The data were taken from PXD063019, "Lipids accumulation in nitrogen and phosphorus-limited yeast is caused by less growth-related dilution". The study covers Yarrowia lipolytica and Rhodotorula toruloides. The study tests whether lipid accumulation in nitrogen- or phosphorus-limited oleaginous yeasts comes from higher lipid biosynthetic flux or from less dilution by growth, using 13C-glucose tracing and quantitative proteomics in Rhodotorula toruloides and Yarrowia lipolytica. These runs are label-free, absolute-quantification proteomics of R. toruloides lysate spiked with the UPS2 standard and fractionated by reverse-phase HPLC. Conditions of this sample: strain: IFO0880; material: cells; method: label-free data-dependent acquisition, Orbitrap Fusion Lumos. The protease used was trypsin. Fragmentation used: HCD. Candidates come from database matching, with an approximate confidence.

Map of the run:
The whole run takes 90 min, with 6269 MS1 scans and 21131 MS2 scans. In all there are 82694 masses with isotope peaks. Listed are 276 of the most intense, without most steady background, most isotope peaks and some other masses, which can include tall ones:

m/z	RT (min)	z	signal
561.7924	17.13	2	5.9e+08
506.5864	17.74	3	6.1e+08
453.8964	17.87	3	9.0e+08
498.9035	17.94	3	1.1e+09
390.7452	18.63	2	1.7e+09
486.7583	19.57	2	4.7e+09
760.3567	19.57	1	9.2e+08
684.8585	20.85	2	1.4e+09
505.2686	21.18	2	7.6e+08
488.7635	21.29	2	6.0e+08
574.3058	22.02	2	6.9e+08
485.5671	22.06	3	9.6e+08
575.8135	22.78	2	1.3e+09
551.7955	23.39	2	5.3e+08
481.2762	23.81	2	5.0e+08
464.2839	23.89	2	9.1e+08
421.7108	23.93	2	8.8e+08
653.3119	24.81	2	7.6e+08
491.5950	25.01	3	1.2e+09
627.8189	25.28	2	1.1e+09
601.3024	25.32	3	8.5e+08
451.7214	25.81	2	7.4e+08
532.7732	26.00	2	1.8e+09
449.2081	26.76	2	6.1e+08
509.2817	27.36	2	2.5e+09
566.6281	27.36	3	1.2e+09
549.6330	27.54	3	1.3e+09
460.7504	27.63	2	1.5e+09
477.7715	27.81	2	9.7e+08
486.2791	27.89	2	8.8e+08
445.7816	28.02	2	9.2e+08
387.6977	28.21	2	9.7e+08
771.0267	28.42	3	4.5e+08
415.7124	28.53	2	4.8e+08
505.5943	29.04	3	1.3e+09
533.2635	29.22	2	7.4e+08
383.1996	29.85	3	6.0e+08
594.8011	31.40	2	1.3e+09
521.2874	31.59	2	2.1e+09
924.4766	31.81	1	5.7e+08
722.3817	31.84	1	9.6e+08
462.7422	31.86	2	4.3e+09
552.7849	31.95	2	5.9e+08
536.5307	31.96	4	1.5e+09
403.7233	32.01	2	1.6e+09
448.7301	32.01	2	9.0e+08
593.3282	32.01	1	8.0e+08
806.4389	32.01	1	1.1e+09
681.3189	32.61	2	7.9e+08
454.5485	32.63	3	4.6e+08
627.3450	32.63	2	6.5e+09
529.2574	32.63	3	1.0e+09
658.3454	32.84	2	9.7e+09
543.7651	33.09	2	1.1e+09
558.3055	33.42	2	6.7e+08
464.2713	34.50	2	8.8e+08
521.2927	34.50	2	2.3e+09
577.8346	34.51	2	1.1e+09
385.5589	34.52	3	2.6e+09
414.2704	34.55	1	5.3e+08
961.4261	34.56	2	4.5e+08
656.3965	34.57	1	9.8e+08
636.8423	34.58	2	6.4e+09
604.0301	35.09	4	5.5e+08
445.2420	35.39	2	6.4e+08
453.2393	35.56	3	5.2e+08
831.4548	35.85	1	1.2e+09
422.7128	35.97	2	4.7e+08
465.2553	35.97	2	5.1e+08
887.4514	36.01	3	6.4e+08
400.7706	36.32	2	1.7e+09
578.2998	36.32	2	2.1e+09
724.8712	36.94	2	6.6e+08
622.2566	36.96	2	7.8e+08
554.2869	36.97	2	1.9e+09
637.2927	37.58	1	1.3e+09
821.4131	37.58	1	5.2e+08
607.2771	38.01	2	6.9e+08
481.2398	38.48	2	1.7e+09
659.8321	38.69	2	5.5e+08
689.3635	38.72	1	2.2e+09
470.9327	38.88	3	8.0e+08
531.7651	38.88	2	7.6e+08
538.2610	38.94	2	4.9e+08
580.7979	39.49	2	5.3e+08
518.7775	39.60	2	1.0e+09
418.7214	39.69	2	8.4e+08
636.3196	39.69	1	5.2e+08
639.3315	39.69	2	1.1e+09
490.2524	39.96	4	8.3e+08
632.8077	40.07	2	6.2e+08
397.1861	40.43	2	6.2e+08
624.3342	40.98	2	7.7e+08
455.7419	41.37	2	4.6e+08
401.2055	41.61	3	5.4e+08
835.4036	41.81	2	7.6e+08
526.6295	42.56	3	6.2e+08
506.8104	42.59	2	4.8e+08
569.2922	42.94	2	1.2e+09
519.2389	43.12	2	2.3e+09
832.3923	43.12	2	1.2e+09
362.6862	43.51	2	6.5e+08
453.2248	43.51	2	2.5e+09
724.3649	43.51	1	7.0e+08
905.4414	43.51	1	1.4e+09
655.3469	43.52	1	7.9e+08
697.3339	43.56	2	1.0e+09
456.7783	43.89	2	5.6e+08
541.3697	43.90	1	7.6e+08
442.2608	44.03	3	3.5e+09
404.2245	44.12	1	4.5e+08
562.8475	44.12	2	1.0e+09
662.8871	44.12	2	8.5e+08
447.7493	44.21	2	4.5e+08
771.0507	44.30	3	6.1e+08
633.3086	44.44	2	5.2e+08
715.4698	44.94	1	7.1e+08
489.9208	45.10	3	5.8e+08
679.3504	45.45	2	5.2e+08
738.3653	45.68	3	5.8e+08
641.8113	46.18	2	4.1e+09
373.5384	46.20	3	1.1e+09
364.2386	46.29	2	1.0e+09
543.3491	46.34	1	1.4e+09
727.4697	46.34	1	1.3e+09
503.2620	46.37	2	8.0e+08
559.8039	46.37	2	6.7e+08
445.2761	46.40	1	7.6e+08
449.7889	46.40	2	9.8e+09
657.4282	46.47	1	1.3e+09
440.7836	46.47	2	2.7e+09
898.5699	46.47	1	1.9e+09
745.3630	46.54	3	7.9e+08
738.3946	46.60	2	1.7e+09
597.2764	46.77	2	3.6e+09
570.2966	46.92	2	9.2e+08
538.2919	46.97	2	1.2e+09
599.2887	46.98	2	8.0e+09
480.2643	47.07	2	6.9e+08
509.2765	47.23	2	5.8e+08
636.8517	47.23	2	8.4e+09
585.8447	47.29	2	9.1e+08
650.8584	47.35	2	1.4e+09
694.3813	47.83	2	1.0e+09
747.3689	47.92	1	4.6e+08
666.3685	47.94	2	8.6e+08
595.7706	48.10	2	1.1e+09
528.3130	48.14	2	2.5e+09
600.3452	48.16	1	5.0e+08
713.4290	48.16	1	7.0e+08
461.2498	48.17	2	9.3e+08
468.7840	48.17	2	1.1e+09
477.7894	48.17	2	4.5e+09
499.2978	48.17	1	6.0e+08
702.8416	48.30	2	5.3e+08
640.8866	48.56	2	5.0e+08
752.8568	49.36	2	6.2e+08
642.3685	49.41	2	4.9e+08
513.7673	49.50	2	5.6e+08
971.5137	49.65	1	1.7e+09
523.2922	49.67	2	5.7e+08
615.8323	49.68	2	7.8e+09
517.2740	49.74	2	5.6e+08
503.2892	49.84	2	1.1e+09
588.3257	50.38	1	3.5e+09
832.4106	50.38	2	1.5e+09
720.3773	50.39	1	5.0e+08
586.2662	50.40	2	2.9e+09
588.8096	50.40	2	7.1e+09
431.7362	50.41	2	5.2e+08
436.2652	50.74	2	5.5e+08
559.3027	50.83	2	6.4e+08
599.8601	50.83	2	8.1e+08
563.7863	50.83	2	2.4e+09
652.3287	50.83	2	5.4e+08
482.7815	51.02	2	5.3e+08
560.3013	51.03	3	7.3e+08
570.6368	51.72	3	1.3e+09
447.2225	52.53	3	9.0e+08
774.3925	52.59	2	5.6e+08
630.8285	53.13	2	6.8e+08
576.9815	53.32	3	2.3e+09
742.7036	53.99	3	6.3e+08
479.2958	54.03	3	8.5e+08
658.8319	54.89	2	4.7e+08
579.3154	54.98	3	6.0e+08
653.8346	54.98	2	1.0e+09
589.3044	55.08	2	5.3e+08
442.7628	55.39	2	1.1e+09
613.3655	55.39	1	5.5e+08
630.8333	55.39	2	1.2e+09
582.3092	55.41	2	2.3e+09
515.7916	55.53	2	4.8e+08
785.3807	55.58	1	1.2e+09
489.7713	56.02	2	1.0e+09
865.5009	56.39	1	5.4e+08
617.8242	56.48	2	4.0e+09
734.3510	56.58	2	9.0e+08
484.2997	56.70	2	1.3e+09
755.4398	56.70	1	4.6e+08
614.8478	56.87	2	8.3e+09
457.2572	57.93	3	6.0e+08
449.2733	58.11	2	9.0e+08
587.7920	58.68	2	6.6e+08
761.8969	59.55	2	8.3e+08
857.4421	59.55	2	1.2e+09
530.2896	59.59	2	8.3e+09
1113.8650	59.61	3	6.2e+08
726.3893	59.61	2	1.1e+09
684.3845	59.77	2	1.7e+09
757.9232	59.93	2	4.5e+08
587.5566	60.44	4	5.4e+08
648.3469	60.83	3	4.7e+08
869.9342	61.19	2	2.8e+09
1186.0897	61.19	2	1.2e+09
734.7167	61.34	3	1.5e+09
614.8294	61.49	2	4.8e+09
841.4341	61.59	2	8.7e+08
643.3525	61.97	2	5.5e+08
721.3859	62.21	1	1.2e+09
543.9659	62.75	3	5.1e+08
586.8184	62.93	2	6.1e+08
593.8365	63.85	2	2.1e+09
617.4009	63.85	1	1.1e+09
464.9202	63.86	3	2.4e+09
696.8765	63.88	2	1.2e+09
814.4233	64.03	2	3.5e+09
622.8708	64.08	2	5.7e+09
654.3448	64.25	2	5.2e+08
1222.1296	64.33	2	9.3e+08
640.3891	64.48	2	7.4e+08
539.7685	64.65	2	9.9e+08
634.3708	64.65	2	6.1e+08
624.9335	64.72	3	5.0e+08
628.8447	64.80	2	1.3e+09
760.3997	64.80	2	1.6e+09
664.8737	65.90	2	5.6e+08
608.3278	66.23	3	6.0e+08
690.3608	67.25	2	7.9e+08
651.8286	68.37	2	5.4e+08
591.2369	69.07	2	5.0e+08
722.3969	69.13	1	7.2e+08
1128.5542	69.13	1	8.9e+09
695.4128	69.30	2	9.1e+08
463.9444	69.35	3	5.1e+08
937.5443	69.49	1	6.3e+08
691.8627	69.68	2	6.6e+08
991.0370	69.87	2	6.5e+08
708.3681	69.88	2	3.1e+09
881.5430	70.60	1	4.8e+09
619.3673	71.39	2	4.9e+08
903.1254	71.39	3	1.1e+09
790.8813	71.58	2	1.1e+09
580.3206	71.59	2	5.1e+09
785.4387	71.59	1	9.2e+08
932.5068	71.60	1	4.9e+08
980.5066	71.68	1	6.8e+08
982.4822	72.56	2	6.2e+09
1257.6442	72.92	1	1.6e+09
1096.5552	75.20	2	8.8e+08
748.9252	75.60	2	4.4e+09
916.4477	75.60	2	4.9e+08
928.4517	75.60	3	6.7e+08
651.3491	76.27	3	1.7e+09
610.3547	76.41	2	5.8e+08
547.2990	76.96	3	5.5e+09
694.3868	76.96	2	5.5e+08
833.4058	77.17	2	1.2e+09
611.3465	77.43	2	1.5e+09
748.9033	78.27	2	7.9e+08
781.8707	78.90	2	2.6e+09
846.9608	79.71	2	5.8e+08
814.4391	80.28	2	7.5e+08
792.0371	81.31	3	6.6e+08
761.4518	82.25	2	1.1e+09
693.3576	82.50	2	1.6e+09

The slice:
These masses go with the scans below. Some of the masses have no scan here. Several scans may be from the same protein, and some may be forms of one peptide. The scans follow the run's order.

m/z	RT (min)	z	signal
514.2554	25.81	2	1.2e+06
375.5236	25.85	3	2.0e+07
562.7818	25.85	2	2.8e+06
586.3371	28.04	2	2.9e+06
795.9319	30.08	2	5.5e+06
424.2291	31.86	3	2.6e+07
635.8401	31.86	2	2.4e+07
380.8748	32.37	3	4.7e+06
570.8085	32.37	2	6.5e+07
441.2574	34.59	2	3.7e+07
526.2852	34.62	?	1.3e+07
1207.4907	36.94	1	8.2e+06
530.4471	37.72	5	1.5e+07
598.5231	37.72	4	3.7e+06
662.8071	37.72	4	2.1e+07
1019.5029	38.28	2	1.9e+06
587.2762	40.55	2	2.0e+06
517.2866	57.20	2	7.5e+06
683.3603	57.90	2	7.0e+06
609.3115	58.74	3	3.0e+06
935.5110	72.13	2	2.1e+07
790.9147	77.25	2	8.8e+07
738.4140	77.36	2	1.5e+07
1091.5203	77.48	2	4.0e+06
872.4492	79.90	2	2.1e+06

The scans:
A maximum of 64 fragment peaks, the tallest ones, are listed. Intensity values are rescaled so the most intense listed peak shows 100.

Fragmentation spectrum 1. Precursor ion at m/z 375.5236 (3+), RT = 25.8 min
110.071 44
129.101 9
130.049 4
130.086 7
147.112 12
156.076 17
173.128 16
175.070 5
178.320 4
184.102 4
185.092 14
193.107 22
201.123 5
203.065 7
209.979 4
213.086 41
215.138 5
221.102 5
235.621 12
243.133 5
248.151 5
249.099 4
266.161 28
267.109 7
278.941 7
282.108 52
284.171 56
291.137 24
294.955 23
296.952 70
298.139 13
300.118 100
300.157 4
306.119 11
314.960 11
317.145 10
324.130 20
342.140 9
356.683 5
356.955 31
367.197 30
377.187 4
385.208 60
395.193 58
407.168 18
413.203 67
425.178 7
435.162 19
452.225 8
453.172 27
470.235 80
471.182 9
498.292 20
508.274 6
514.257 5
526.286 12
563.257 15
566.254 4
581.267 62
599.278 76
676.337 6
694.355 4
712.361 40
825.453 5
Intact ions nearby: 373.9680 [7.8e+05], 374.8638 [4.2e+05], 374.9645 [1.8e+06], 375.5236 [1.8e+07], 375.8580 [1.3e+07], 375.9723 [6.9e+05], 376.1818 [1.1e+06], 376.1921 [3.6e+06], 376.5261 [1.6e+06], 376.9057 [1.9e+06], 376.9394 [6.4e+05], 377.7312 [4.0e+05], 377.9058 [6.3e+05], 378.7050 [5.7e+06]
Possible identities:
1) PDSILEGEHK | 99%
From: RNA polymerase II-associated protein (FGENESH: predicted gene_1.240, A0A0K3C479)
Annotation: 300.118 (b3); 470.235 (y4); 599.278 (y5); 413.203 (b4); 581.267 (y5-H2O); 385.208 (a4); 395.193 (b4-H2O); 284.171 (y2); 282.108 (b3-H2O); 110.071 (H immonium); 213.086 (b2); 266.161 (y2-H2O); 453.172 (internal-EGEH); 291.137 (y5-H2O++); 324.130 (internal-GEH); 498.292 (a5); 173.128 (internal-SI-CO); 185.092 (a2); 526.286 (b5); 147.112 (y1); 235.621 (y4++); 306.119 (internal-GEH-H2O); 129.101 (y1-H2O); 452.225 (y4-H2O); 130.086 (y1-NH3); 203.065 (internal-DS); 267.109 (internal-EH); 508.274 (b5-H2O); 201.123 (internal-SI); 175.070 (internal-DS-CO); 215.138 (internal-LE-CO); 825.453 (y7); 243.133 (internal-LE); 514.257 (y9++); 356.683 (y6++); 249.099 (internal-EH-H2O); 300.157 (internal-LEG); 694.355 (y6-H2O)

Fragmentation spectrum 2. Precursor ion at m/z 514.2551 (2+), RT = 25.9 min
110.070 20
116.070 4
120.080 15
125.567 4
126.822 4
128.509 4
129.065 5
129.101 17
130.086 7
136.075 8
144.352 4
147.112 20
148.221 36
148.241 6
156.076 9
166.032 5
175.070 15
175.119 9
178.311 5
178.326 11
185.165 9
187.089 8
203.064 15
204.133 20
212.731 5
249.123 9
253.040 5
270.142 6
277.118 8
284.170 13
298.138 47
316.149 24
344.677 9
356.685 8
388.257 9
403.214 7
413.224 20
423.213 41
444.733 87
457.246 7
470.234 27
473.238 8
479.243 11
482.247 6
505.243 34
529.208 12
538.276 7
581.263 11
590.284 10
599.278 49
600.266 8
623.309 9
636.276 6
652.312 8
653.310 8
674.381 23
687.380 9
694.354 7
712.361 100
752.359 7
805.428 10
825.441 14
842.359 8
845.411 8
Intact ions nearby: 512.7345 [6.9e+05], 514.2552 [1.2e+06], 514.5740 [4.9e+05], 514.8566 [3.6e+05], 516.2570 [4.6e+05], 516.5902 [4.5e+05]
Against scan 1, the neutral mass is about 97.05 Da lighter. Shared peaks include that scan's y1, y2, y4, y5, y6++ and y7. Shifted by that mass: that scan's b3 to 203.064 (b2 here), b4 to 316.149 (b3 here).
Possible identities:
1) DSILEGEHK | 99%
From: RNA polymerase II-associated protein (FGENESH: predicted gene_1.240, A0A0K3C479)
Annotation: 712.361 (y6); 599.278 (y5); 298.138 (b3-H2O); 505.243 (precursor-H2O++); 470.234 (y4); 316.149 (b3); 147.112 (y1); 413.224 (y7++); 110.070 (H immonium); 129.101 (y1-H2O); 175.070 (a2); 203.064 (b2); 825.441 (y7); 284.170 (y2); 581.263 (y5-H2O); 356.685 (y6++); 130.086 (y1-NH3); 694.354 (y6-H2O)

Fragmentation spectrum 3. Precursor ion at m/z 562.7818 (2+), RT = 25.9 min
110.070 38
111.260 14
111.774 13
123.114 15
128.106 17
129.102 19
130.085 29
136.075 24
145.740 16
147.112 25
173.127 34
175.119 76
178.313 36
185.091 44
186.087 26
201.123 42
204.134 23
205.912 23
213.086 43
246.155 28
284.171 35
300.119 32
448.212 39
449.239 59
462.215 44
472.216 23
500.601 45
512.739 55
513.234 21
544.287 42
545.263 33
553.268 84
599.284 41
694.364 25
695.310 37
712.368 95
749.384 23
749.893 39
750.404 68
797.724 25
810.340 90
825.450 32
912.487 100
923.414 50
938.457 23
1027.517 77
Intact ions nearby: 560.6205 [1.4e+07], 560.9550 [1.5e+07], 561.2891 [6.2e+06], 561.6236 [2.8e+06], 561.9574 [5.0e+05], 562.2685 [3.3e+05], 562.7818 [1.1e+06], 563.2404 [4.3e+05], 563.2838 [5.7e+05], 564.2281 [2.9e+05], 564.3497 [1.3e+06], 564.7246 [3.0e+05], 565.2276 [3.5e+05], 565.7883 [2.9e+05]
The same neutral mass as scan 1, in a different charge state and at about the same time. Shared peaks include that scan's b2, b3, y1, y2, y5 and y7.
Possible identities:
1) PDSILEGEHK | 99%
From: RNA polymerase II-associated protein (FGENESH: predicted gene_1.240, A0A0K3C479)
Annotation: 912.487 (y8); 712.368 (y6); 1027.517 (y9); 185.091 (a2); 213.086 (b2); 599.284 (y5); 110.070 (H immonium); 284.171 (y2); 825.450 (y7); 300.119 (b3); 130.085 (y1-NH3); 147.112 (y1); 694.364 (y6-H2O); 129.102 (y1-H2O)

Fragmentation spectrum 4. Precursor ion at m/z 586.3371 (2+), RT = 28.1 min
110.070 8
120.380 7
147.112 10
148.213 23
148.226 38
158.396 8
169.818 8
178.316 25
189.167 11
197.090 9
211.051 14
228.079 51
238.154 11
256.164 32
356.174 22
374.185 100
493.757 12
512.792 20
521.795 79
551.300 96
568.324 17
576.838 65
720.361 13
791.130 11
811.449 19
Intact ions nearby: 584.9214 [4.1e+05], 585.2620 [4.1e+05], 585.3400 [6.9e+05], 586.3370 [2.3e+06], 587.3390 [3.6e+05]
Possible identities: no reliable match

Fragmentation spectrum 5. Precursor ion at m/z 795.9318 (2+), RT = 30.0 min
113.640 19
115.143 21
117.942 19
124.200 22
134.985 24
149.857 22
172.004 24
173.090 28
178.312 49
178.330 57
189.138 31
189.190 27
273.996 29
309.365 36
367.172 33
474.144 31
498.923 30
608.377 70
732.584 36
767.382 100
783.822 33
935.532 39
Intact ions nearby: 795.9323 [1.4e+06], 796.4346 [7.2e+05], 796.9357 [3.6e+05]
Possible identities:
1) TAVQQQVNNPPPAVK | 60%
2) anything else | 40%
From: BY PROTMAP: gi|342319280|gb|EGU11229.1| Serine/arginine repetitive matrix protein 2 [Rhodotorula glutinis ATCC 204091] (FGENESH: predicted gene_1.830, A0A0K3C5K5), if the peptide is right
Annotation: 608.377 (y6); 935.532 (y9); 173.090 (b2)

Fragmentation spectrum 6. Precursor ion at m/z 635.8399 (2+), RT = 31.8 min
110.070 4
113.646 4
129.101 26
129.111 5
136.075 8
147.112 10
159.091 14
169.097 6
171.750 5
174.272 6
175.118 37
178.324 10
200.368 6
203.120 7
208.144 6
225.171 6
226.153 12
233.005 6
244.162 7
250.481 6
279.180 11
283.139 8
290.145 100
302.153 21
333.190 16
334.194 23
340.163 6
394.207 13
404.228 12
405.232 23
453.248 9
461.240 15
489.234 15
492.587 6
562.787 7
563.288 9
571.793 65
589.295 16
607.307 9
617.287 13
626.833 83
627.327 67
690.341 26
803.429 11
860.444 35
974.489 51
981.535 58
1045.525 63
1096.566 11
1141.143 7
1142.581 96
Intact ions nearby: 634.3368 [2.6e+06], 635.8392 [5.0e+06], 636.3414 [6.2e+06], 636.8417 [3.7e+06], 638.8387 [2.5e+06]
Possible identities:
1) KPANGLTALDDR | 99%
From: U3 snoRNP-associated protein Rrp5 (AAT19DRAFT_14371, A0A2T0ABG3)
Annotation: 290.145 (y2); 1142.581 (y11); 626.833 (precursor-H2O++); 627.327 (precursor-NH3++); 571.793 (y11++); 1045.525 (y10); 981.535 (b10); 974.489 (y9); 175.118 (y1); 860.444 (y8); 690.341 (y6); 589.295 (y5); 394.207 (b4-NH3); 226.153 (b2); 279.180 (b3-H2O); 803.429 (y7); 1096.566 (b11); 453.248 (internal-PANGL); 563.288 (y11-NH3++); 283.139 (internal-PAN); 562.787 (y11-H2O++); 208.144 (b2-H2O); 169.097 (internal-PA); 340.163 (internal-PANG)

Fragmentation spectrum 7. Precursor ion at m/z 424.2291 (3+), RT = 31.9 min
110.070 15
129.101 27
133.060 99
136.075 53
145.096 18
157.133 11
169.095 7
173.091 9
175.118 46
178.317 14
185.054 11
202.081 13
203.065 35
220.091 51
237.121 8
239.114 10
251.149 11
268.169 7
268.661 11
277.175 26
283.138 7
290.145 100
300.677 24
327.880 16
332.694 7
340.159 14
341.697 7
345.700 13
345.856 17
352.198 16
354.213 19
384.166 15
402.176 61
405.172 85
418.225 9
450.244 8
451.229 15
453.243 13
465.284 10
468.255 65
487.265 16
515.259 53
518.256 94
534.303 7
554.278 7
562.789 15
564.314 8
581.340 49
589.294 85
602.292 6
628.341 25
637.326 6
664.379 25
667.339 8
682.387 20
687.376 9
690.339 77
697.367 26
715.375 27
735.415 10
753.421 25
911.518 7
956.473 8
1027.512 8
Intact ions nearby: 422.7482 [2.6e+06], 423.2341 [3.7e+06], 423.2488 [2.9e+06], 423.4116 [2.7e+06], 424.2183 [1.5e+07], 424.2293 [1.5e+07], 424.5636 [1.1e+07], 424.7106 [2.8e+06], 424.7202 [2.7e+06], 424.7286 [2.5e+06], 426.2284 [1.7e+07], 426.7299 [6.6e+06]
Same neutral mass as scan 6, in a different charge state and at about the same time. The peaks in common include scan 6's y1, y2, y5 and y6.
Possible identities:
1) KPANGLTALDDR | 98%
From: U3 snoRNP-associated protein Rrp5 (AAT19DRAFT_14371, A0A2T0ABG3)
Annotation: 290.145 (y2); 518.256 (y4); 589.294 (y5); 405.172 (y3); 690.339 (y6); 468.255 (b5); 581.340 (b6); 175.118 (y1); 753.421 (b8); 664.379 (b7-H2O); 682.387 (b7); 145.096 (internal-TA-CO); 451.229 (b5-NH3); 562.789 (y11-H2O++); 340.159 (internal-PANG); 453.243 (internal-PANGL); 735.415 (b8-H2O); 173.091 (internal-TA); 418.225 (precursor-H2O+++); 564.314 (b6-NH3); 956.473 (y9-H2O); 450.244 (b5-H2O); 1027.512 (y10-H2O); 169.095 (internal-PA); 332.694 (b7-H2O++); 283.138 (internal-PAN); 341.697 (b7++)

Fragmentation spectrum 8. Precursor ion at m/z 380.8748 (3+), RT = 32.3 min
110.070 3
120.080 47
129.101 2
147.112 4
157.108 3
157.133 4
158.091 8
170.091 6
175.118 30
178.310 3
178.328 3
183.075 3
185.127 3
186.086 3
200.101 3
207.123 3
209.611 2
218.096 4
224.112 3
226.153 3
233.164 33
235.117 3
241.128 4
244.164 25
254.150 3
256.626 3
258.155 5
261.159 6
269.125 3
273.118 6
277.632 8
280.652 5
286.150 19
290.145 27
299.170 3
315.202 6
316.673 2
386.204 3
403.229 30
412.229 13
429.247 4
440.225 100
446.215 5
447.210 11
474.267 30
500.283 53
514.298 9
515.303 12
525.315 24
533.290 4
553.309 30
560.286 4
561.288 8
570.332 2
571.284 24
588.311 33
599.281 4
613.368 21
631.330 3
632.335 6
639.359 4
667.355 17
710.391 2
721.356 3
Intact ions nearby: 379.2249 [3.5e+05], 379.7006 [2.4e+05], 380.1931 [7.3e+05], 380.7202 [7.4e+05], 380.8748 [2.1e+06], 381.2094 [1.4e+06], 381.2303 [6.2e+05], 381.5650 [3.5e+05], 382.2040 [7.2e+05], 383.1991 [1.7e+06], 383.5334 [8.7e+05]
Possible identities:
1) REPGLNALDR | 99%
From: RNA polymerase II-associated protein (FGENESH: predicted gene_1.240, A0A0K3C479)
Annotation: 440.225 (b4); 588.311 (y5); 474.267 (y4); 553.309 (b5); 175.118 (y1); 403.229 (y3); 290.145 (y2); 525.315 (a5); 571.284 (y5-NH3); 286.150 (b2); 667.355 (b6); 412.229 (a4); 158.091 (y1-NH3); 273.118 (y2-NH3); 258.155 (a2); 639.359 (a6); 157.133 (internal-AL-CO); 386.204 (y3-NH3); 721.356 (b7-NH3); 299.170 (internal-LNA); 186.086 (internal-NA); 185.127 (internal-AL); 157.108 (y1-H2O); 269.125 (b2-NH3)

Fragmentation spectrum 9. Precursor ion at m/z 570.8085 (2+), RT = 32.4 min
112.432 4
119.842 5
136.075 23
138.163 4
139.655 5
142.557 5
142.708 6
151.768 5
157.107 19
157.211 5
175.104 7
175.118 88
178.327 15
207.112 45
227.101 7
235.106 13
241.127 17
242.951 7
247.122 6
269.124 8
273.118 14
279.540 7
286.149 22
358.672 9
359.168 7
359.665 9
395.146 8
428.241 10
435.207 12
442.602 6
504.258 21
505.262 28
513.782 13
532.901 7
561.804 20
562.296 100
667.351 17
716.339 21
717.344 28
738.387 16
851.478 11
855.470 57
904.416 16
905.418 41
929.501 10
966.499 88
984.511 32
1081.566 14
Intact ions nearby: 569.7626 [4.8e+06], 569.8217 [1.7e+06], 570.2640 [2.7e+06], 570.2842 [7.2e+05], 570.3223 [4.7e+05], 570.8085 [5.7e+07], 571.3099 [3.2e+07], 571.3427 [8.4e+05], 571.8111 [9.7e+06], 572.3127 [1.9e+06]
The same neutral mass as scan 8, in a different charge state and at about the same time. Shared peaks include that scan's b2, b6 and y1.
Possible identities:
1) REPGLNALDR | 99%
From: RNA polymerase II-associated protein (FGENESH: predicted gene_1.240, A0A0K3C479)
Annotation: 562.296 (precursor-NH3++); 966.499 (b9); 175.118 (y1); 855.470 (y8); 984.511 (y9); 286.149 (b2); 561.804 (precursor-H2O++); 157.107 (y1-H2O); 667.351 (b6); 738.387 (b7); 273.118 (y2-NH3); 851.478 (b8); 428.241 (y8++); 269.124 (b2-NH3); 227.101 (internal-EP)

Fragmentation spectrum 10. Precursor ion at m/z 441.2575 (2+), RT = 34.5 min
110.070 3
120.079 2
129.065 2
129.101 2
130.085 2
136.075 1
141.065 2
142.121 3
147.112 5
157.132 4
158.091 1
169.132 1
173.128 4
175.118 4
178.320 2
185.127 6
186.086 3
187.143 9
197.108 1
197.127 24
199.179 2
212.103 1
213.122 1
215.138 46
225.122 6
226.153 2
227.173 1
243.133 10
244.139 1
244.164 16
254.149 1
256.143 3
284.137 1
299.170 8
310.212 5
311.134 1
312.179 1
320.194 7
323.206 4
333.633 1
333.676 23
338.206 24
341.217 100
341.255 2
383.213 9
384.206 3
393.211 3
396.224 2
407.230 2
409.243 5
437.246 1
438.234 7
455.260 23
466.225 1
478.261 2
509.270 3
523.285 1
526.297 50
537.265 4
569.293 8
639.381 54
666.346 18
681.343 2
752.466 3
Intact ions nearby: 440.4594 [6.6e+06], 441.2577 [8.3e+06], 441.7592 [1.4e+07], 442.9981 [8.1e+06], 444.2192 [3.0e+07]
Possible identities:
1) ELLANPPK | 99%
From: BY PROTMAP: gi|647403498|emb|CDR49612.1| RHTO0S28e01662g1_1 [Rhodosporidium toruloides] (FGENESH: predicted gene_5.199, A0A0K3CD26)
Annotation: 341.217 (y3); 639.381 (y6); 526.297 (y5); 215.138 (a2); 338.206 (b3-H2O); 455.260 (y4); 244.164 (y2); 243.133 (b2); 299.170 (internal-LAN); 438.234 (y4-NH3); 320.194 (y6++); 225.122 (b2-H2O); 185.127 (internal-LA); 147.112 (y1); 409.243 (b4-H2O); 157.132 (internal-LA-CO); 323.206 (y3-H2O); 186.086 (internal-AN); 752.466 (y7); 509.270 (y5-NH3); 199.179 (internal-LL-CO); 226.153 (y2-H2O); 129.101 (y1-H2O); 396.224 (internal-LANP); 130.085 (y1-NH3); 227.173 (internal-LL); 523.285 (b5-H2O); 437.246 (y4-H2O); 158.091 (internal-AN-CO); 212.103 (internal-NP)

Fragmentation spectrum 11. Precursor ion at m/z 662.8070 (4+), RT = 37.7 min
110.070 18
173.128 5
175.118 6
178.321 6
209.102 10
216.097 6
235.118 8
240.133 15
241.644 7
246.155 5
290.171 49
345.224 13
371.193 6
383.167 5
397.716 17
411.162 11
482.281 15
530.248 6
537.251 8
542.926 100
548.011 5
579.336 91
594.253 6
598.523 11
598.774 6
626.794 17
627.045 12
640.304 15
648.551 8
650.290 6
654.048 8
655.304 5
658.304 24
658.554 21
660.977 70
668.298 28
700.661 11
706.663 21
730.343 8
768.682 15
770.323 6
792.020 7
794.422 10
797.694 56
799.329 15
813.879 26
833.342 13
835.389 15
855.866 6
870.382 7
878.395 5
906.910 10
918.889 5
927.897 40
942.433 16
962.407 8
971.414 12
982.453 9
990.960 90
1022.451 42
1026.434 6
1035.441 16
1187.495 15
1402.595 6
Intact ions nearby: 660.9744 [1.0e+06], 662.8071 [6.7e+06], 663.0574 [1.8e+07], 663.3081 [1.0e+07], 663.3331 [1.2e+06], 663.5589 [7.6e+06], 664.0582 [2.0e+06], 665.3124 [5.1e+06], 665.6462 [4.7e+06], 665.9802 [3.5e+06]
Possible identities:
1) GSLSDAHPAADMRDDSLDSQPHVAR | 99%
From: BY PROTMAP: gi|342319280|gb|EGU11229.1| Serine/arginine repetitive matrix protein 2 [Rhodotorula glutinis ATCC 204091] (FGENESH: predicted gene_1.830, A0A0K3C5K5)
Annotation: 542.926 (y14+++); 579.336 (y5); 990.960 (y18++); 660.977 (y18+++); 797.694 (y22+++); 290.171 (y5++); 1022.451 (b11); 927.897 (b18++); 668.298 (b7); 813.879 (y14++); 658.304 (precursor-H2O++++); 658.554 (precursor-NH3++++); 706.663 (y19+++); 110.070 (H immonium); 626.794 (y23++++); 397.716 (y7++); 1035.441 (b20++); 942.433 (y17++); 240.133 (b3-H2O); 640.304 (a7); 482.281 (y4); 835.389 (y23+++); 345.224 (y3); 971.414 (b19++); 627.045 (y23++++ M+1); 598.523 (y22++++); 411.162 (internal-SDAH); 209.102 (internal-AH); 794.422 (y7); 906.910 (y16++); 982.453 (y18-NH3++); 730.343 (y20+++); 962.407 (b19-H2O++); 235.118 (internal-HP); 648.551 (y24++++); 870.382 (b17++); 241.644 (y4++); 1026.434 (b20-H2O++); 650.290 (b7-H2O); 175.118 (y1); 216.097 (internal-SQ); 598.774 (y22++++ M+1); 770.323 (b15++); 655.304 (b13++); 246.155 (y2); 918.889 (b18-H2O++)

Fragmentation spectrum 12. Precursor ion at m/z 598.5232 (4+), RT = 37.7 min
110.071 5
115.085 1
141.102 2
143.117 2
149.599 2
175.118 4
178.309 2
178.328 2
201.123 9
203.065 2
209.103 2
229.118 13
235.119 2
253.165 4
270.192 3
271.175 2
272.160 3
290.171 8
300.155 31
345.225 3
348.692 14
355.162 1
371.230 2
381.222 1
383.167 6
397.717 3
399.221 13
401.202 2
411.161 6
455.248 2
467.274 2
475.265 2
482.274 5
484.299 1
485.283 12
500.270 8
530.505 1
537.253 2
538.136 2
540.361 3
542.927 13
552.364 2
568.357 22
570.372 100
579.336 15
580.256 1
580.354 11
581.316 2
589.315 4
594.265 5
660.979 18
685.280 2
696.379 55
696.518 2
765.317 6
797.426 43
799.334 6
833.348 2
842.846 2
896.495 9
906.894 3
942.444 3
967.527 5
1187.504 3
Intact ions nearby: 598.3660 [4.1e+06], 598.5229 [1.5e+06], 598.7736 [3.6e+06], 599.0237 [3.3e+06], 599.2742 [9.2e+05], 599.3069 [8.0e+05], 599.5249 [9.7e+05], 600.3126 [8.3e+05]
Relative to scan 11, this peptide measures about 257.14 Da lighter. The two peak together, so the shorter may have broken off the longer in the ion source. The peaks in common include scan 11's y1, y3, y5, y5++, y7++, y14+++, y17++ and y18+++. Moved by the same mass, divided by the ion's charge: that scan's b7 to 411.161 (b4 here), b11 to 765.317 (b8 here), b18++ to 799.334 (b15++ here), b19++ to 842.846 (b16++ here).
Possible identities:
1) SDAHPAADMRDDSLDSQPHVAR | 90%
From: BY PROTMAP: gi|342319280|gb|EGU11229.1| Serine/arginine repetitive matrix protein 2 [Rhodotorula glutinis ATCC 204091] (FGENESH: predicted gene_1.830, A0A0K3C5K5)
Annotation: 660.979 (y18+++); 579.336 (y5); 542.927 (y14+++); 290.171 (y5++); 383.167 (b8++); 765.317 (b8); 411.161 (b4); 799.334 (b15++); 110.071 (H immonium); 594.265 (precursor-NH3++++); 175.118 (y1); 345.225 (y3); 942.444 (y17++); 397.717 (y7++); 685.280 (b13++); 842.846 (b16++); 203.065 (b2); 355.162 (internal-PAAD)

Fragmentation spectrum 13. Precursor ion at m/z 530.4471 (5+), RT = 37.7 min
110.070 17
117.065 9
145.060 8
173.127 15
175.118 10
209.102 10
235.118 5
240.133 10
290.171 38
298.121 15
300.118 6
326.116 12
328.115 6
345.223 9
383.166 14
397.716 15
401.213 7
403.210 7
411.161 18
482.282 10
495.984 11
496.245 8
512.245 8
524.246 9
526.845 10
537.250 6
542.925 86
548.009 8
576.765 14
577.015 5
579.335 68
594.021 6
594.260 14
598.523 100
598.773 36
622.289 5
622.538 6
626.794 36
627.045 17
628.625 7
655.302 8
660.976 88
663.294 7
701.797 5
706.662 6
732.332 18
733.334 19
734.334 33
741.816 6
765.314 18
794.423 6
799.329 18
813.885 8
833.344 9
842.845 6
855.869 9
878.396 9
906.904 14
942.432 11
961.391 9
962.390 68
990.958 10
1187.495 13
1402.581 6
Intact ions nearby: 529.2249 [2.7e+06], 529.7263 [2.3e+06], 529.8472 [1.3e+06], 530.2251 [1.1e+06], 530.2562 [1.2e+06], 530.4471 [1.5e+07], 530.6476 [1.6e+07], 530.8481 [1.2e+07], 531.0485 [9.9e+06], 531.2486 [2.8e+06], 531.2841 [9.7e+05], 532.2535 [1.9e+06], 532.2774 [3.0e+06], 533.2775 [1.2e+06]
The same neutral mass as scan 11, at another charge and at about the same time. Recurring here: scan 11's y7, y7++, y14++, y14+++, y17++, y18++, y18+++ and y19+++.
Possible identities:
1) GSLSDAHPAADMRDDSLDSQPHVAR | 99%
From: BY PROTMAP: gi|342319280|gb|EGU11229.1| Serine/arginine repetitive matrix protein 2 [Rhodotorula glutinis ATCC 204091] (FGENESH: predicted gene_1.830, A0A0K3C5K5)
Annotation: 660.976 (y18+++); 542.925 (y14+++); 579.335 (y5); 290.171 (y5++); 411.161 (internal-SDAH); 110.070 (H immonium); 397.716 (y7++); 942.432 (y17++); 482.282 (y4); 240.133 (b3-H2O); 990.958 (y18++); 526.845 (precursor-H2O^5); 175.118 (y1); 209.102 (internal-AH); 117.065 (a2); 345.223 (y3); 145.060 (b2); 813.885 (y14++); 655.302 (b13++); 628.625 (y17+++); 706.662 (y19+++); 794.423 (y7); 235.118 (internal-HP)

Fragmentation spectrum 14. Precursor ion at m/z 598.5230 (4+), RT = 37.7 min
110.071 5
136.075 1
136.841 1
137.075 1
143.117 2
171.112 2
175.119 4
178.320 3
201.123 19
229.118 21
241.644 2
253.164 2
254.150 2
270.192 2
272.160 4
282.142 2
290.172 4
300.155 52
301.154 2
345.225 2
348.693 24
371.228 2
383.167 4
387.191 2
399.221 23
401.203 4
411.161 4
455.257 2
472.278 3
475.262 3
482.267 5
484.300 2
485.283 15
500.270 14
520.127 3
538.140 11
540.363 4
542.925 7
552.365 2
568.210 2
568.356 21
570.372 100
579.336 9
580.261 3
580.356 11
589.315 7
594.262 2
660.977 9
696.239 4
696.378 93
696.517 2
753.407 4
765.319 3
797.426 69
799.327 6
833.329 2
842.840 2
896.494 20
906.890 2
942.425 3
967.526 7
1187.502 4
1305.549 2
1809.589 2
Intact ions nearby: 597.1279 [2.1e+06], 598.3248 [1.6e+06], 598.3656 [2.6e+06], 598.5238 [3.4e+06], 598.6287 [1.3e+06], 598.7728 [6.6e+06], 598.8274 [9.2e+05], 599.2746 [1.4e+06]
The same precursor as scan 12 and at about the same time. Recurring here: scan 12's b16++, y1, y3, y5, y5++, y14+++, y17++ and y18+++.
Possible identities:
1) SDAHPAADMRDDSLDSQPHVAR | 90%
From: BY PROTMAP: gi|342319280|gb|EGU11229.1| Serine/arginine repetitive matrix protein 2 [Rhodotorula glutinis ATCC 204091] (FGENESH: predicted gene_1.830, A0A0K3C5K5)
Annotation: 579.336 (y5); 660.977 (y18+++); 542.925 (y14+++); 799.327 (b15++); 110.071 (H immonium); 383.167 (b8++); 290.172 (y5++); 411.161 (b4); 175.119 (y1); 765.319 (b8); 942.425 (y17++); 594.262 (precursor-NH3++++); 906.890 (b17++); 345.225 (y3); 842.840 (b16++); 241.644 (y4++)

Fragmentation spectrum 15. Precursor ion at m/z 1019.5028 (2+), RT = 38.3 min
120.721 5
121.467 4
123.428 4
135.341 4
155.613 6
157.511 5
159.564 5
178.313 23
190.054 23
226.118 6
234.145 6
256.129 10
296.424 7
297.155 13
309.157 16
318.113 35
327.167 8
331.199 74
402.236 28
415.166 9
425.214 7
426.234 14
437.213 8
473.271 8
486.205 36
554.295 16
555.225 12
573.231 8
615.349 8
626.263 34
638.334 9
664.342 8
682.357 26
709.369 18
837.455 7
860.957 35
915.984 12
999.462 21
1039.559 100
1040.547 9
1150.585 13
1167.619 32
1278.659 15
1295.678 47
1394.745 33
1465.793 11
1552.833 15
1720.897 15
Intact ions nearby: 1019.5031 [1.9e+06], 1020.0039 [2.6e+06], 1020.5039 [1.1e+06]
Possible identities:
1) [+42.0106]-M[+15.9949]QPASAVQQPAQQAAAAPSK | 99%
From: BY PROTMAP: gi|647403498|emb|CDR49612.1| RHTO0S28e01662g1_1 [Rhodosporidium toruloides] (FGENESH: predicted gene_5.199, A0A0K3CD26)
Annotation: 1039.559 (y11); 331.199 (y3); 1295.678 (y13); 486.205 (b4); 860.957 (y18++); 318.113 (b2); 626.263 (b6-H2O); 1394.745 (y14); 1167.619 (y12); 402.236 (y4); 190.054 (b1); 999.462 (b9); 554.295 (internal-PASAVQ); 1278.659 (y13-NH3); 1720.897 (y18); 426.234 (internal-PASAV); 297.155 (internal-QPA); 1150.585 (y12-NH3); 555.225 (b5-H2O); 915.984 (y19-H2O++); 1465.793 (y15); 256.129 (internal-PAS); 415.166 (b3); 473.271 (y5); 573.231 (b5); 615.349 (y7); 327.167 (internal-PASA); 425.214 (internal-QQPA); 226.118 (internal-QP); 234.145 (y2)

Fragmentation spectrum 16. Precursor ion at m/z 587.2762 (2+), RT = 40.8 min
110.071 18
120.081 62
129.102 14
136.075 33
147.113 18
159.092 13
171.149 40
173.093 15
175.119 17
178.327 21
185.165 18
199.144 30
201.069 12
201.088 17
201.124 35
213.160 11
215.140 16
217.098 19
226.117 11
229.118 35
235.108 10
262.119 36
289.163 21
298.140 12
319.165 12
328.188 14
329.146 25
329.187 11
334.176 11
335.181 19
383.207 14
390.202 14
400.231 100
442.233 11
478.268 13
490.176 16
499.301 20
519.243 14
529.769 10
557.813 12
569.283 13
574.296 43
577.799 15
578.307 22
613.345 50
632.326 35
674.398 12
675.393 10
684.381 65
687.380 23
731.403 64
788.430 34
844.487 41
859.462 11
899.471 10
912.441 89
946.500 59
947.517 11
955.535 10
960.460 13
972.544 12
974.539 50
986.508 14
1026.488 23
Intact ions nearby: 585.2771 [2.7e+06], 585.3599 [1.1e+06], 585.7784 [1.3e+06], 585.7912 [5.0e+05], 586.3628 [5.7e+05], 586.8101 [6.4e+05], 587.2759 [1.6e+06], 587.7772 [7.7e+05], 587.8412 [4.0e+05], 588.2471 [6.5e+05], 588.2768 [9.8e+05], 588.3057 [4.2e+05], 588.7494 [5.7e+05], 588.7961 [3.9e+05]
Possible identities:
1) FNC[+125.0477]ANVPQR | 99%
From: Sulfhydryl oxidase (RHTO0S_04e11628g, A0A061AYS6)
Annotation: 400.231 (y3); 912.441 (y7); 684.381 (y6); 120.081 (F immonium); 613.345 (y5); 262.119 (b2); 1026.488 (y8); 499.301 (y4); 175.119 (y1); 490.176 (b3); 383.207 (y3-NH3); 334.176 (y6-NH3++)

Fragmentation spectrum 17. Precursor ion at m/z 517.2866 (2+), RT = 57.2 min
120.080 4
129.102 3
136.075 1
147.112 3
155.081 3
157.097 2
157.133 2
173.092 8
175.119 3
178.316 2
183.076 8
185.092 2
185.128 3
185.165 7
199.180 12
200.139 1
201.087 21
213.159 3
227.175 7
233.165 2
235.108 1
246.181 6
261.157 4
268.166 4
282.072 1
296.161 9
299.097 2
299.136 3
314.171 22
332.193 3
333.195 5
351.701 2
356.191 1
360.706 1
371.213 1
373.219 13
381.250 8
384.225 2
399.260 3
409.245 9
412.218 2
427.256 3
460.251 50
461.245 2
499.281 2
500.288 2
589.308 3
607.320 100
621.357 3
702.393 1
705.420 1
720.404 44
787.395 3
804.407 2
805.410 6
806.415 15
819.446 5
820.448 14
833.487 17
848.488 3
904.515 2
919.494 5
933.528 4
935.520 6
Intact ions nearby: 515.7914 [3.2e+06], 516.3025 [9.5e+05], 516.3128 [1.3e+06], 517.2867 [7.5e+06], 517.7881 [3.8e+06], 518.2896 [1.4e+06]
Possible identities:
1) EALLFSPTR | 99%
From: E3 ubiquitin-protein ligase UBR7 (Rt10032_c03g1411, A0A511KDC0)
Annotation: 607.320 (y5); 460.251 (y4); 720.404 (y6); 314.171 (b3); 201.087 (b2); 833.487 (y7); 373.219 (y3); 199.180 (internal-LL-CO); 409.245 (b4-H2O); 296.161 (b3-H2O); 173.092 (a2); 183.076 (b2-H2O); 227.175 (internal-LL); 120.080 (F immonium); 261.157 (internal-LF); 427.256 (b4); 175.119 (y1); 185.128 (internal-AL); 589.308 (y5-H2O); 399.260 (a4); 233.165 (internal-LF-CO); 157.097 (internal-SP-CO); 185.092 (internal-SP); 157.133 (internal-AL-CO); 351.701 (y6-H2O++); 702.393 (y6-H2O); 356.191 (y3-NH3); 360.706 (y6++); 235.108 (internal-FS)

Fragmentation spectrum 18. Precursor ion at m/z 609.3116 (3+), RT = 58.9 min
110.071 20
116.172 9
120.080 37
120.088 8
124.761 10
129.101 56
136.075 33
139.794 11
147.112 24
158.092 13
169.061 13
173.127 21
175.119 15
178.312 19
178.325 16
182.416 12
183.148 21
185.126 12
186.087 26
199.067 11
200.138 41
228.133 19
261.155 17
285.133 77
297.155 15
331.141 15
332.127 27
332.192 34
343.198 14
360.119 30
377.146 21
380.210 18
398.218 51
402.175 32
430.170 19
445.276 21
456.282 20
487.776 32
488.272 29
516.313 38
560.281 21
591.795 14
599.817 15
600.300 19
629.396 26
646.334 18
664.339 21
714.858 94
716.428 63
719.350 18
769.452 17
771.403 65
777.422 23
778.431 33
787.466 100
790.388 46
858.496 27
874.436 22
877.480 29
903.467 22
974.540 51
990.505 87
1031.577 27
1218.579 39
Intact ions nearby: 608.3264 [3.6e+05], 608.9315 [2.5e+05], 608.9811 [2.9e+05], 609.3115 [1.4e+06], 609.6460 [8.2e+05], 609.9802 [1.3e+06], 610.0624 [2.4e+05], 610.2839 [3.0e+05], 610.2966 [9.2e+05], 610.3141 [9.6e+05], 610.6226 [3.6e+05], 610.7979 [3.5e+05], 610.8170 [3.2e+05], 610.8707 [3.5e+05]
Possible identities:
1) FHLPISAGEDIAQHYK | 90%
From: U3 snoRNP-associated protein Rrp5 (AAT19DRAFT_14371, A0A2T0ABG3)
Annotation: 714.858 (y13++); 285.133 (b2); 771.403 (y14++); 129.101 (y1-H2O); 398.218 (b3); 1218.579 (y11); 120.080 (F immonium); 136.075 (Y immonium); 147.112 (y1); 874.436 (y7); 110.071 (H immonium); 646.334 (y5); 380.210 (y6++)

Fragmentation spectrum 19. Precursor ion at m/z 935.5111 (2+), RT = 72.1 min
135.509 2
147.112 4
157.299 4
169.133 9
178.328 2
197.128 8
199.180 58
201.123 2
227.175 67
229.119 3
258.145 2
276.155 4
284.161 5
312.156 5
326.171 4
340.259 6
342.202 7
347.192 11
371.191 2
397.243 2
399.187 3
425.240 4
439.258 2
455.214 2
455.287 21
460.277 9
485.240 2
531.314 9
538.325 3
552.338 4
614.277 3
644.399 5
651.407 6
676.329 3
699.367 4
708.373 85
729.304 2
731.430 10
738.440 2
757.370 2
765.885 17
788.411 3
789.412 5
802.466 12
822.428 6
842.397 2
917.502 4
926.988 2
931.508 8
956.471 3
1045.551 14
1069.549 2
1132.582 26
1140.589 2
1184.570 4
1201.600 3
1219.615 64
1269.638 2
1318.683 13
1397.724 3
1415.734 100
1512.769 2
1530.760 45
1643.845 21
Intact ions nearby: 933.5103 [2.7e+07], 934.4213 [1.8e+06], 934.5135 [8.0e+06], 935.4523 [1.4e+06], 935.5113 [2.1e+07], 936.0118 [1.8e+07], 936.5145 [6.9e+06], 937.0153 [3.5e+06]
Possible identities:
1) IIIDPVSSNEASLALAEK | 99%
From: FGENESH: predicted gene_3.250 protein (FGENESH: predicted gene_3.250, A0A0K3CAN3)
Annotation: 1415.734 (y14); 708.373 (y14++); 227.175 (b2); 1219.615 (y12); 199.180 (a2); 1530.760 (y15); 1132.582 (y11); 1643.845 (y16); 455.287 (b4); 765.885 (y15++); 1045.551 (y10); 1318.683 (y13); 802.466 (y8); 347.192 (y3); 731.430 (y7); 169.133 (internal-PV-CO); 531.314 (y5); 460.277 (y4); 931.508 (y9); 197.128 (internal-PV); 342.202 (internal-IID); 340.259 (b3); 822.428 (y16++); 651.407 (b6); 312.156 (internal-DPV); 644.399 (y6); 284.161 (internal-PVS); 326.171 (internal-IDP); 552.338 (b5); 276.155 (y2); 699.367 (y14-H2O++); 425.240 (internal-IDPV); 147.112 (y1); 399.187 (internal-DPVS); 1201.600 (y12-H2O); 1397.724 (y14-H2O); 229.119 (internal-ID); 614.277 (internal-PVSSNE); 738.440 (b7); 201.123 (internal-SL); 757.370 (y15-NH3++); 258.145 (y2-H2O); 439.258 (internal-IIDP); 371.191 (internal-PVSS)

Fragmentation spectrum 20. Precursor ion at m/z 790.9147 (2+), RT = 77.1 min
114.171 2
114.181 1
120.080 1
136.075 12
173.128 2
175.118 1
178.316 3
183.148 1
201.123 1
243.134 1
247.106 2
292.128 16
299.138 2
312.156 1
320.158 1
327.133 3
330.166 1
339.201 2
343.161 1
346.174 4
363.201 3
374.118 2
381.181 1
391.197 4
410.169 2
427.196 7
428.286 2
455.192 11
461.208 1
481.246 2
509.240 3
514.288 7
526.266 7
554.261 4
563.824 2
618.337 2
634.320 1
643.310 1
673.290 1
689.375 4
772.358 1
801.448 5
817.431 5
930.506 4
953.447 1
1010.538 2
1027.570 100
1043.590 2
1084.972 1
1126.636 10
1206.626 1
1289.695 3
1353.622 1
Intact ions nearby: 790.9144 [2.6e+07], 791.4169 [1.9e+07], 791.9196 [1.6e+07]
Possible identities:
1) GAYYVPLQAAMQLR | 99%
From: RNA polymerase II-associated protein (FGENESH: predicted gene_1.240, A0A0K3C479)
Annotation: 1027.570 (y9); 292.128 (b3); 136.075 (Y immonium); 455.192 (b4); 1126.636 (y10); 427.196 (a4); 526.266 (a5); 514.288 (y9++); 817.431 (y7); 689.375 (y6); 554.261 (b5); 930.506 (y8); 1289.695 (y11); 327.133 (internal-YY); 563.824 (y10++); 1010.538 (y9-NH3); 299.138 (internal-YY-CO); 618.337 (y5); 339.201 (internal-PLQ); 175.118 (y1)

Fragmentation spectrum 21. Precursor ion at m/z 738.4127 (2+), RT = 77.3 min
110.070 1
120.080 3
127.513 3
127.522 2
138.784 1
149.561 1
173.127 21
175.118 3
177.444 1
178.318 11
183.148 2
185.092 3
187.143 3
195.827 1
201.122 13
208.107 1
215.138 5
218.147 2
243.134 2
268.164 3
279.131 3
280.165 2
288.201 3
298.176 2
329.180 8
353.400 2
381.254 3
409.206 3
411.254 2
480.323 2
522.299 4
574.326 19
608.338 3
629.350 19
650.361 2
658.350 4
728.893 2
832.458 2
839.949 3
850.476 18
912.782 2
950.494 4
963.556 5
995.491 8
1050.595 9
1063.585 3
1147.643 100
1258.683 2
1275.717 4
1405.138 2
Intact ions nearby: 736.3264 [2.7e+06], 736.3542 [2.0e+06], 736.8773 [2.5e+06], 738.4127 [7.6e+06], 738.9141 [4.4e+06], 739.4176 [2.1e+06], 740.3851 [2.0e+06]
Possible identities:
1) SLQPSILSQSFLR | 99%
From: U3 snoRNP-associated protein Rrp5 (AAT19DRAFT_14371, A0A2T0ABG3)
Annotation: 1147.643 (y10); 173.127 (a2); 574.326 (y10++); 629.350 (y11-H2O++); 850.476 (y7); 201.122 (b2); 1050.595 (y9); 329.180 (b3); 963.556 (y8); 522.299 (y4); 1275.717 (y11); 409.206 (b4-NH3); 120.080 (F immonium); 288.201 (y2); 608.338 (b6-H2O); 175.118 (y1); 185.092 (internal-PS); 1258.683 (y11-NH3); 280.165 (internal-PSI-H2O); 298.176 (internal-PSI); 832.458 (y7-H2O); 650.361 (y5)

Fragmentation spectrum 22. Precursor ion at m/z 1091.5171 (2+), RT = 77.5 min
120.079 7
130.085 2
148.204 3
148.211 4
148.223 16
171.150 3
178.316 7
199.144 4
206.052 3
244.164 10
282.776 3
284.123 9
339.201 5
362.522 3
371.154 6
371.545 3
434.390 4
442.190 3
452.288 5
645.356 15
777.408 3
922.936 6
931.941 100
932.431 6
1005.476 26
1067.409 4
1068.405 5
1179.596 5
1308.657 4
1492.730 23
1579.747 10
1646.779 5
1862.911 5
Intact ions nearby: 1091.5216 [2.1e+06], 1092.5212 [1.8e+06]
Possible identities:
1) TAFPN[+0.9840]ASPSESPAFGLSEFPK | 90%
From: BY PROTMAP: gi|647403498|emb|CDR49612.1| RHTO0S28e01662g1_1 [Rhodosporidium toruloides] (FGENESH: predicted gene_5.199, A0A0K3CD26)
Annotation: 931.941 (y18++); 1005.476 (y19++); 1492.730 (y14); 1579.747 (y15); 244.164 (y2); 284.123 (internal-PN[+0.9840]A); 120.079 (F immonium); 922.936 (y18-H2O++); 371.154 (internal-PN[+0.9840]AS); 1862.911 (y18); 1179.596 (y11); 1308.657 (y12); 777.408 (y7); 130.085 (y1-NH3)

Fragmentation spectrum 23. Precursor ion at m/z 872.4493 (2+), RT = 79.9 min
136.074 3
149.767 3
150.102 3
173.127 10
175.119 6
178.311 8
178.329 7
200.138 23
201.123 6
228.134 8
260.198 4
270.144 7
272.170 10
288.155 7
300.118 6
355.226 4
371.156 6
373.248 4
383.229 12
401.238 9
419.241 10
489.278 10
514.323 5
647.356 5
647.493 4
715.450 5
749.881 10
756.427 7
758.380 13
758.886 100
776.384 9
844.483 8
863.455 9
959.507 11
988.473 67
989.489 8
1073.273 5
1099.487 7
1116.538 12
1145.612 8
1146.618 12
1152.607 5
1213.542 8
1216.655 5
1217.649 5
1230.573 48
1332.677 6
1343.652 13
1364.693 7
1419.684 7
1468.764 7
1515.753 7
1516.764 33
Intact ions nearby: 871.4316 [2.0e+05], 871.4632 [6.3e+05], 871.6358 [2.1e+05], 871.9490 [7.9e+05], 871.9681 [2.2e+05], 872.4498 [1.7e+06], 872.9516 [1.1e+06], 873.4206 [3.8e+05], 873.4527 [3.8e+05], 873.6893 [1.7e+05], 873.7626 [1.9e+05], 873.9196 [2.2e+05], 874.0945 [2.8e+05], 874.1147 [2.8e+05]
Possible identities:
1) SLSLLNQPDEIDFPR | 99%
From: U3 snoRNP-associated protein Rrp5 (AAT19DRAFT_14371, A0A2T0ABG3)
Annotation: 988.473 (y8); 1230.573 (y10); 200.138 (internal-LN-CO); 1343.652 (y11); 758.380 (y6-H2O); 383.229 (b4-H2O); 1116.538 (y9); 173.127 (a2); 272.170 (y2); 419.241 (y3); 401.238 (b4); 776.384 (y6); 863.455 (precursor-H2O++); 228.134 (internal-LN); 1213.542 (y10-NH3); 288.155 (b3); 756.427 (b7); 270.144 (b3-H2O); 1099.487 (y9-NH3); 175.119 (y1); 201.123 (b2); 647.356 (y5); 514.323 (b5)

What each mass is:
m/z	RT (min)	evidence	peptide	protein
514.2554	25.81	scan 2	DSILEGEHK	RNA polymerase II-associated protein (A0A0K3C479)
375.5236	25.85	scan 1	PDSILEGEHK	RNA polymerase II-associated protein (A0A0K3C479)
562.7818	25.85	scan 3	PDSILEGEHK	RNA polymerase II-associated protein (A0A0K3C479)
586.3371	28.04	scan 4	not assigned	-
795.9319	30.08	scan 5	TAVQQQVNNPPPAVK (uncertain)	BY PROTMAP: gi|342319280|gb|EGU11229.1| Serine/arginine repetitive matrix protein 2 [Rhodotorula glutinis ATCC 204091] (A0A0K3C5K5), if the peptide is right
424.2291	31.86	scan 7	KPANGLTALDDR	U3 snoRNP-associated protein Rrp5 (A0A2T0ABG3)
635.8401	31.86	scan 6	KPANGLTALDDR	U3 snoRNP-associated protein Rrp5 (A0A2T0ABG3)
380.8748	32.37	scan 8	REPGLNALDR	RNA polymerase II-associated protein (A0A0K3C479)
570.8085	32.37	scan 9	REPGLNALDR	RNA polymerase II-associated protein (A0A0K3C479)
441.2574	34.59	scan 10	ELLANPPK	BY PROTMAP: gi|647403498|emb|CDR49612.1| RHTO0S28e01662g1_1 [Rhodosporidium toruloides] (A0A0K3CD26)
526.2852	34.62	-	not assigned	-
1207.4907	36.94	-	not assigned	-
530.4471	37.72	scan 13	GSLSDAHPAADMRDDSLDSQPHVAR	BY PROTMAP: gi|342319280|gb|EGU11229.1| Serine/arginine repetitive matrix protein 2 [Rhodotorula glutinis ATCC 204091] (A0A0K3C5K5)
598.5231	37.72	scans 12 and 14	SDAHPAADMRDDSLDSQPHVAR	BY PROTMAP: gi|342319280|gb|EGU11229.1| Serine/arginine repetitive matrix protein 2 [Rhodotorula glutinis ATCC 204091] (A0A0K3C5K5)
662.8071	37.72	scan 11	GSLSDAHPAADMRDDSLDSQPHVAR	BY PROTMAP: gi|342319280|gb|EGU11229.1| Serine/arginine repetitive matrix protein 2 [Rhodotorula glutinis ATCC 204091] (A0A0K3C5K5)
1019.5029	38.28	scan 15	[+42.0106]-M[+15.9949]QPASAVQQPAQQAAAAPSK	BY PROTMAP: gi|647403498|emb|CDR49612.1| RHTO0S28e01662g1_1 [Rhodosporidium toruloides] (A0A0K3CD26)
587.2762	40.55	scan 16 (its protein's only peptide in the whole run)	FNC[+125.0477]ANVPQR	Sulfhydryl oxidase (A0A061AYS6) (rests on one peptide)
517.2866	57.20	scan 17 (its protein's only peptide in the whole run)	EALLFSPTR	E3 ubiquitin-protein ligase UBR7 (A0A511KDC0) (rests on one peptide)
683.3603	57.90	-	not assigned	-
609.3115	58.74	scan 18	FHLPISAGEDIAQHYK	U3 snoRNP-associated protein Rrp5 (A0A2T0ABG3)
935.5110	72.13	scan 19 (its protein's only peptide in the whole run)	IIIDPVSSNEASLALAEK	FGENESH: predicted gene_3.250 protein (A0A0K3CAN3) (rests on one peptide)
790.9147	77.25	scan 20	GAYYVPLQAAMQLR	RNA polymerase II-associated protein (A0A0K3C479)
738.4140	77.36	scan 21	SLQPSILSQSFLR	U3 snoRNP-associated protein Rrp5 (A0A2T0ABG3)
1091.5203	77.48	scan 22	TAFPN[+0.9840]ASPSESPAFGLSEFPK	BY PROTMAP: gi|647403498|emb|CDR49612.1| RHTO0S28e01662g1_1 [Rhodosporidium toruloides] (A0A0K3CD26)
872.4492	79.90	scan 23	SLSLLNQPDEIDFPR	U3 snoRNP-associated protein Rrp5 (A0A2T0ABG3)

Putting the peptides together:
- Scans 1, 2, 3, 8, 9 and 20: 4 peptides of RNA polymerase II-associated protein (FGENESH: predicted gene_1.240, A0A0K3C479). These scans cover residues 173-182, 353-366 and 398-407 of its 463 residues.
- Scans 6, 7, 18, 21 and 23: 4 peptides of U3 snoRNP-associated protein Rrp5 (AAT19DRAFT_14371, A0A2T0ABG3). These scans cover residues 67-81, 415-430, 549-561 and 1266-1277 of its 1560 residues.
- Scans 10, 15 and 22: 3 peptides of BY PROTMAP: gi|647403498|emb|CDR49612.1| RHTO0S28e01662g1_1 [Rhodosporidium toruloides] (FGENESH: predicted gene_5.199, A0A0K3CD26). These scans cover residues 1-20 and 138-166 of its 757 residues.
- Scans 11, 12, 13 and 14: 2 peptides of BY PROTMAP: gi|342319280|gb|EGU11229.1| Serine/arginine repetitive matrix protein 2 [Rhodotorula glutinis ATCC 204091] (FGENESH: predicted gene_1.830, A0A0K3C5K5). These scans cover residues 162-186 of its 350 residues. Scan 5 may belong here too.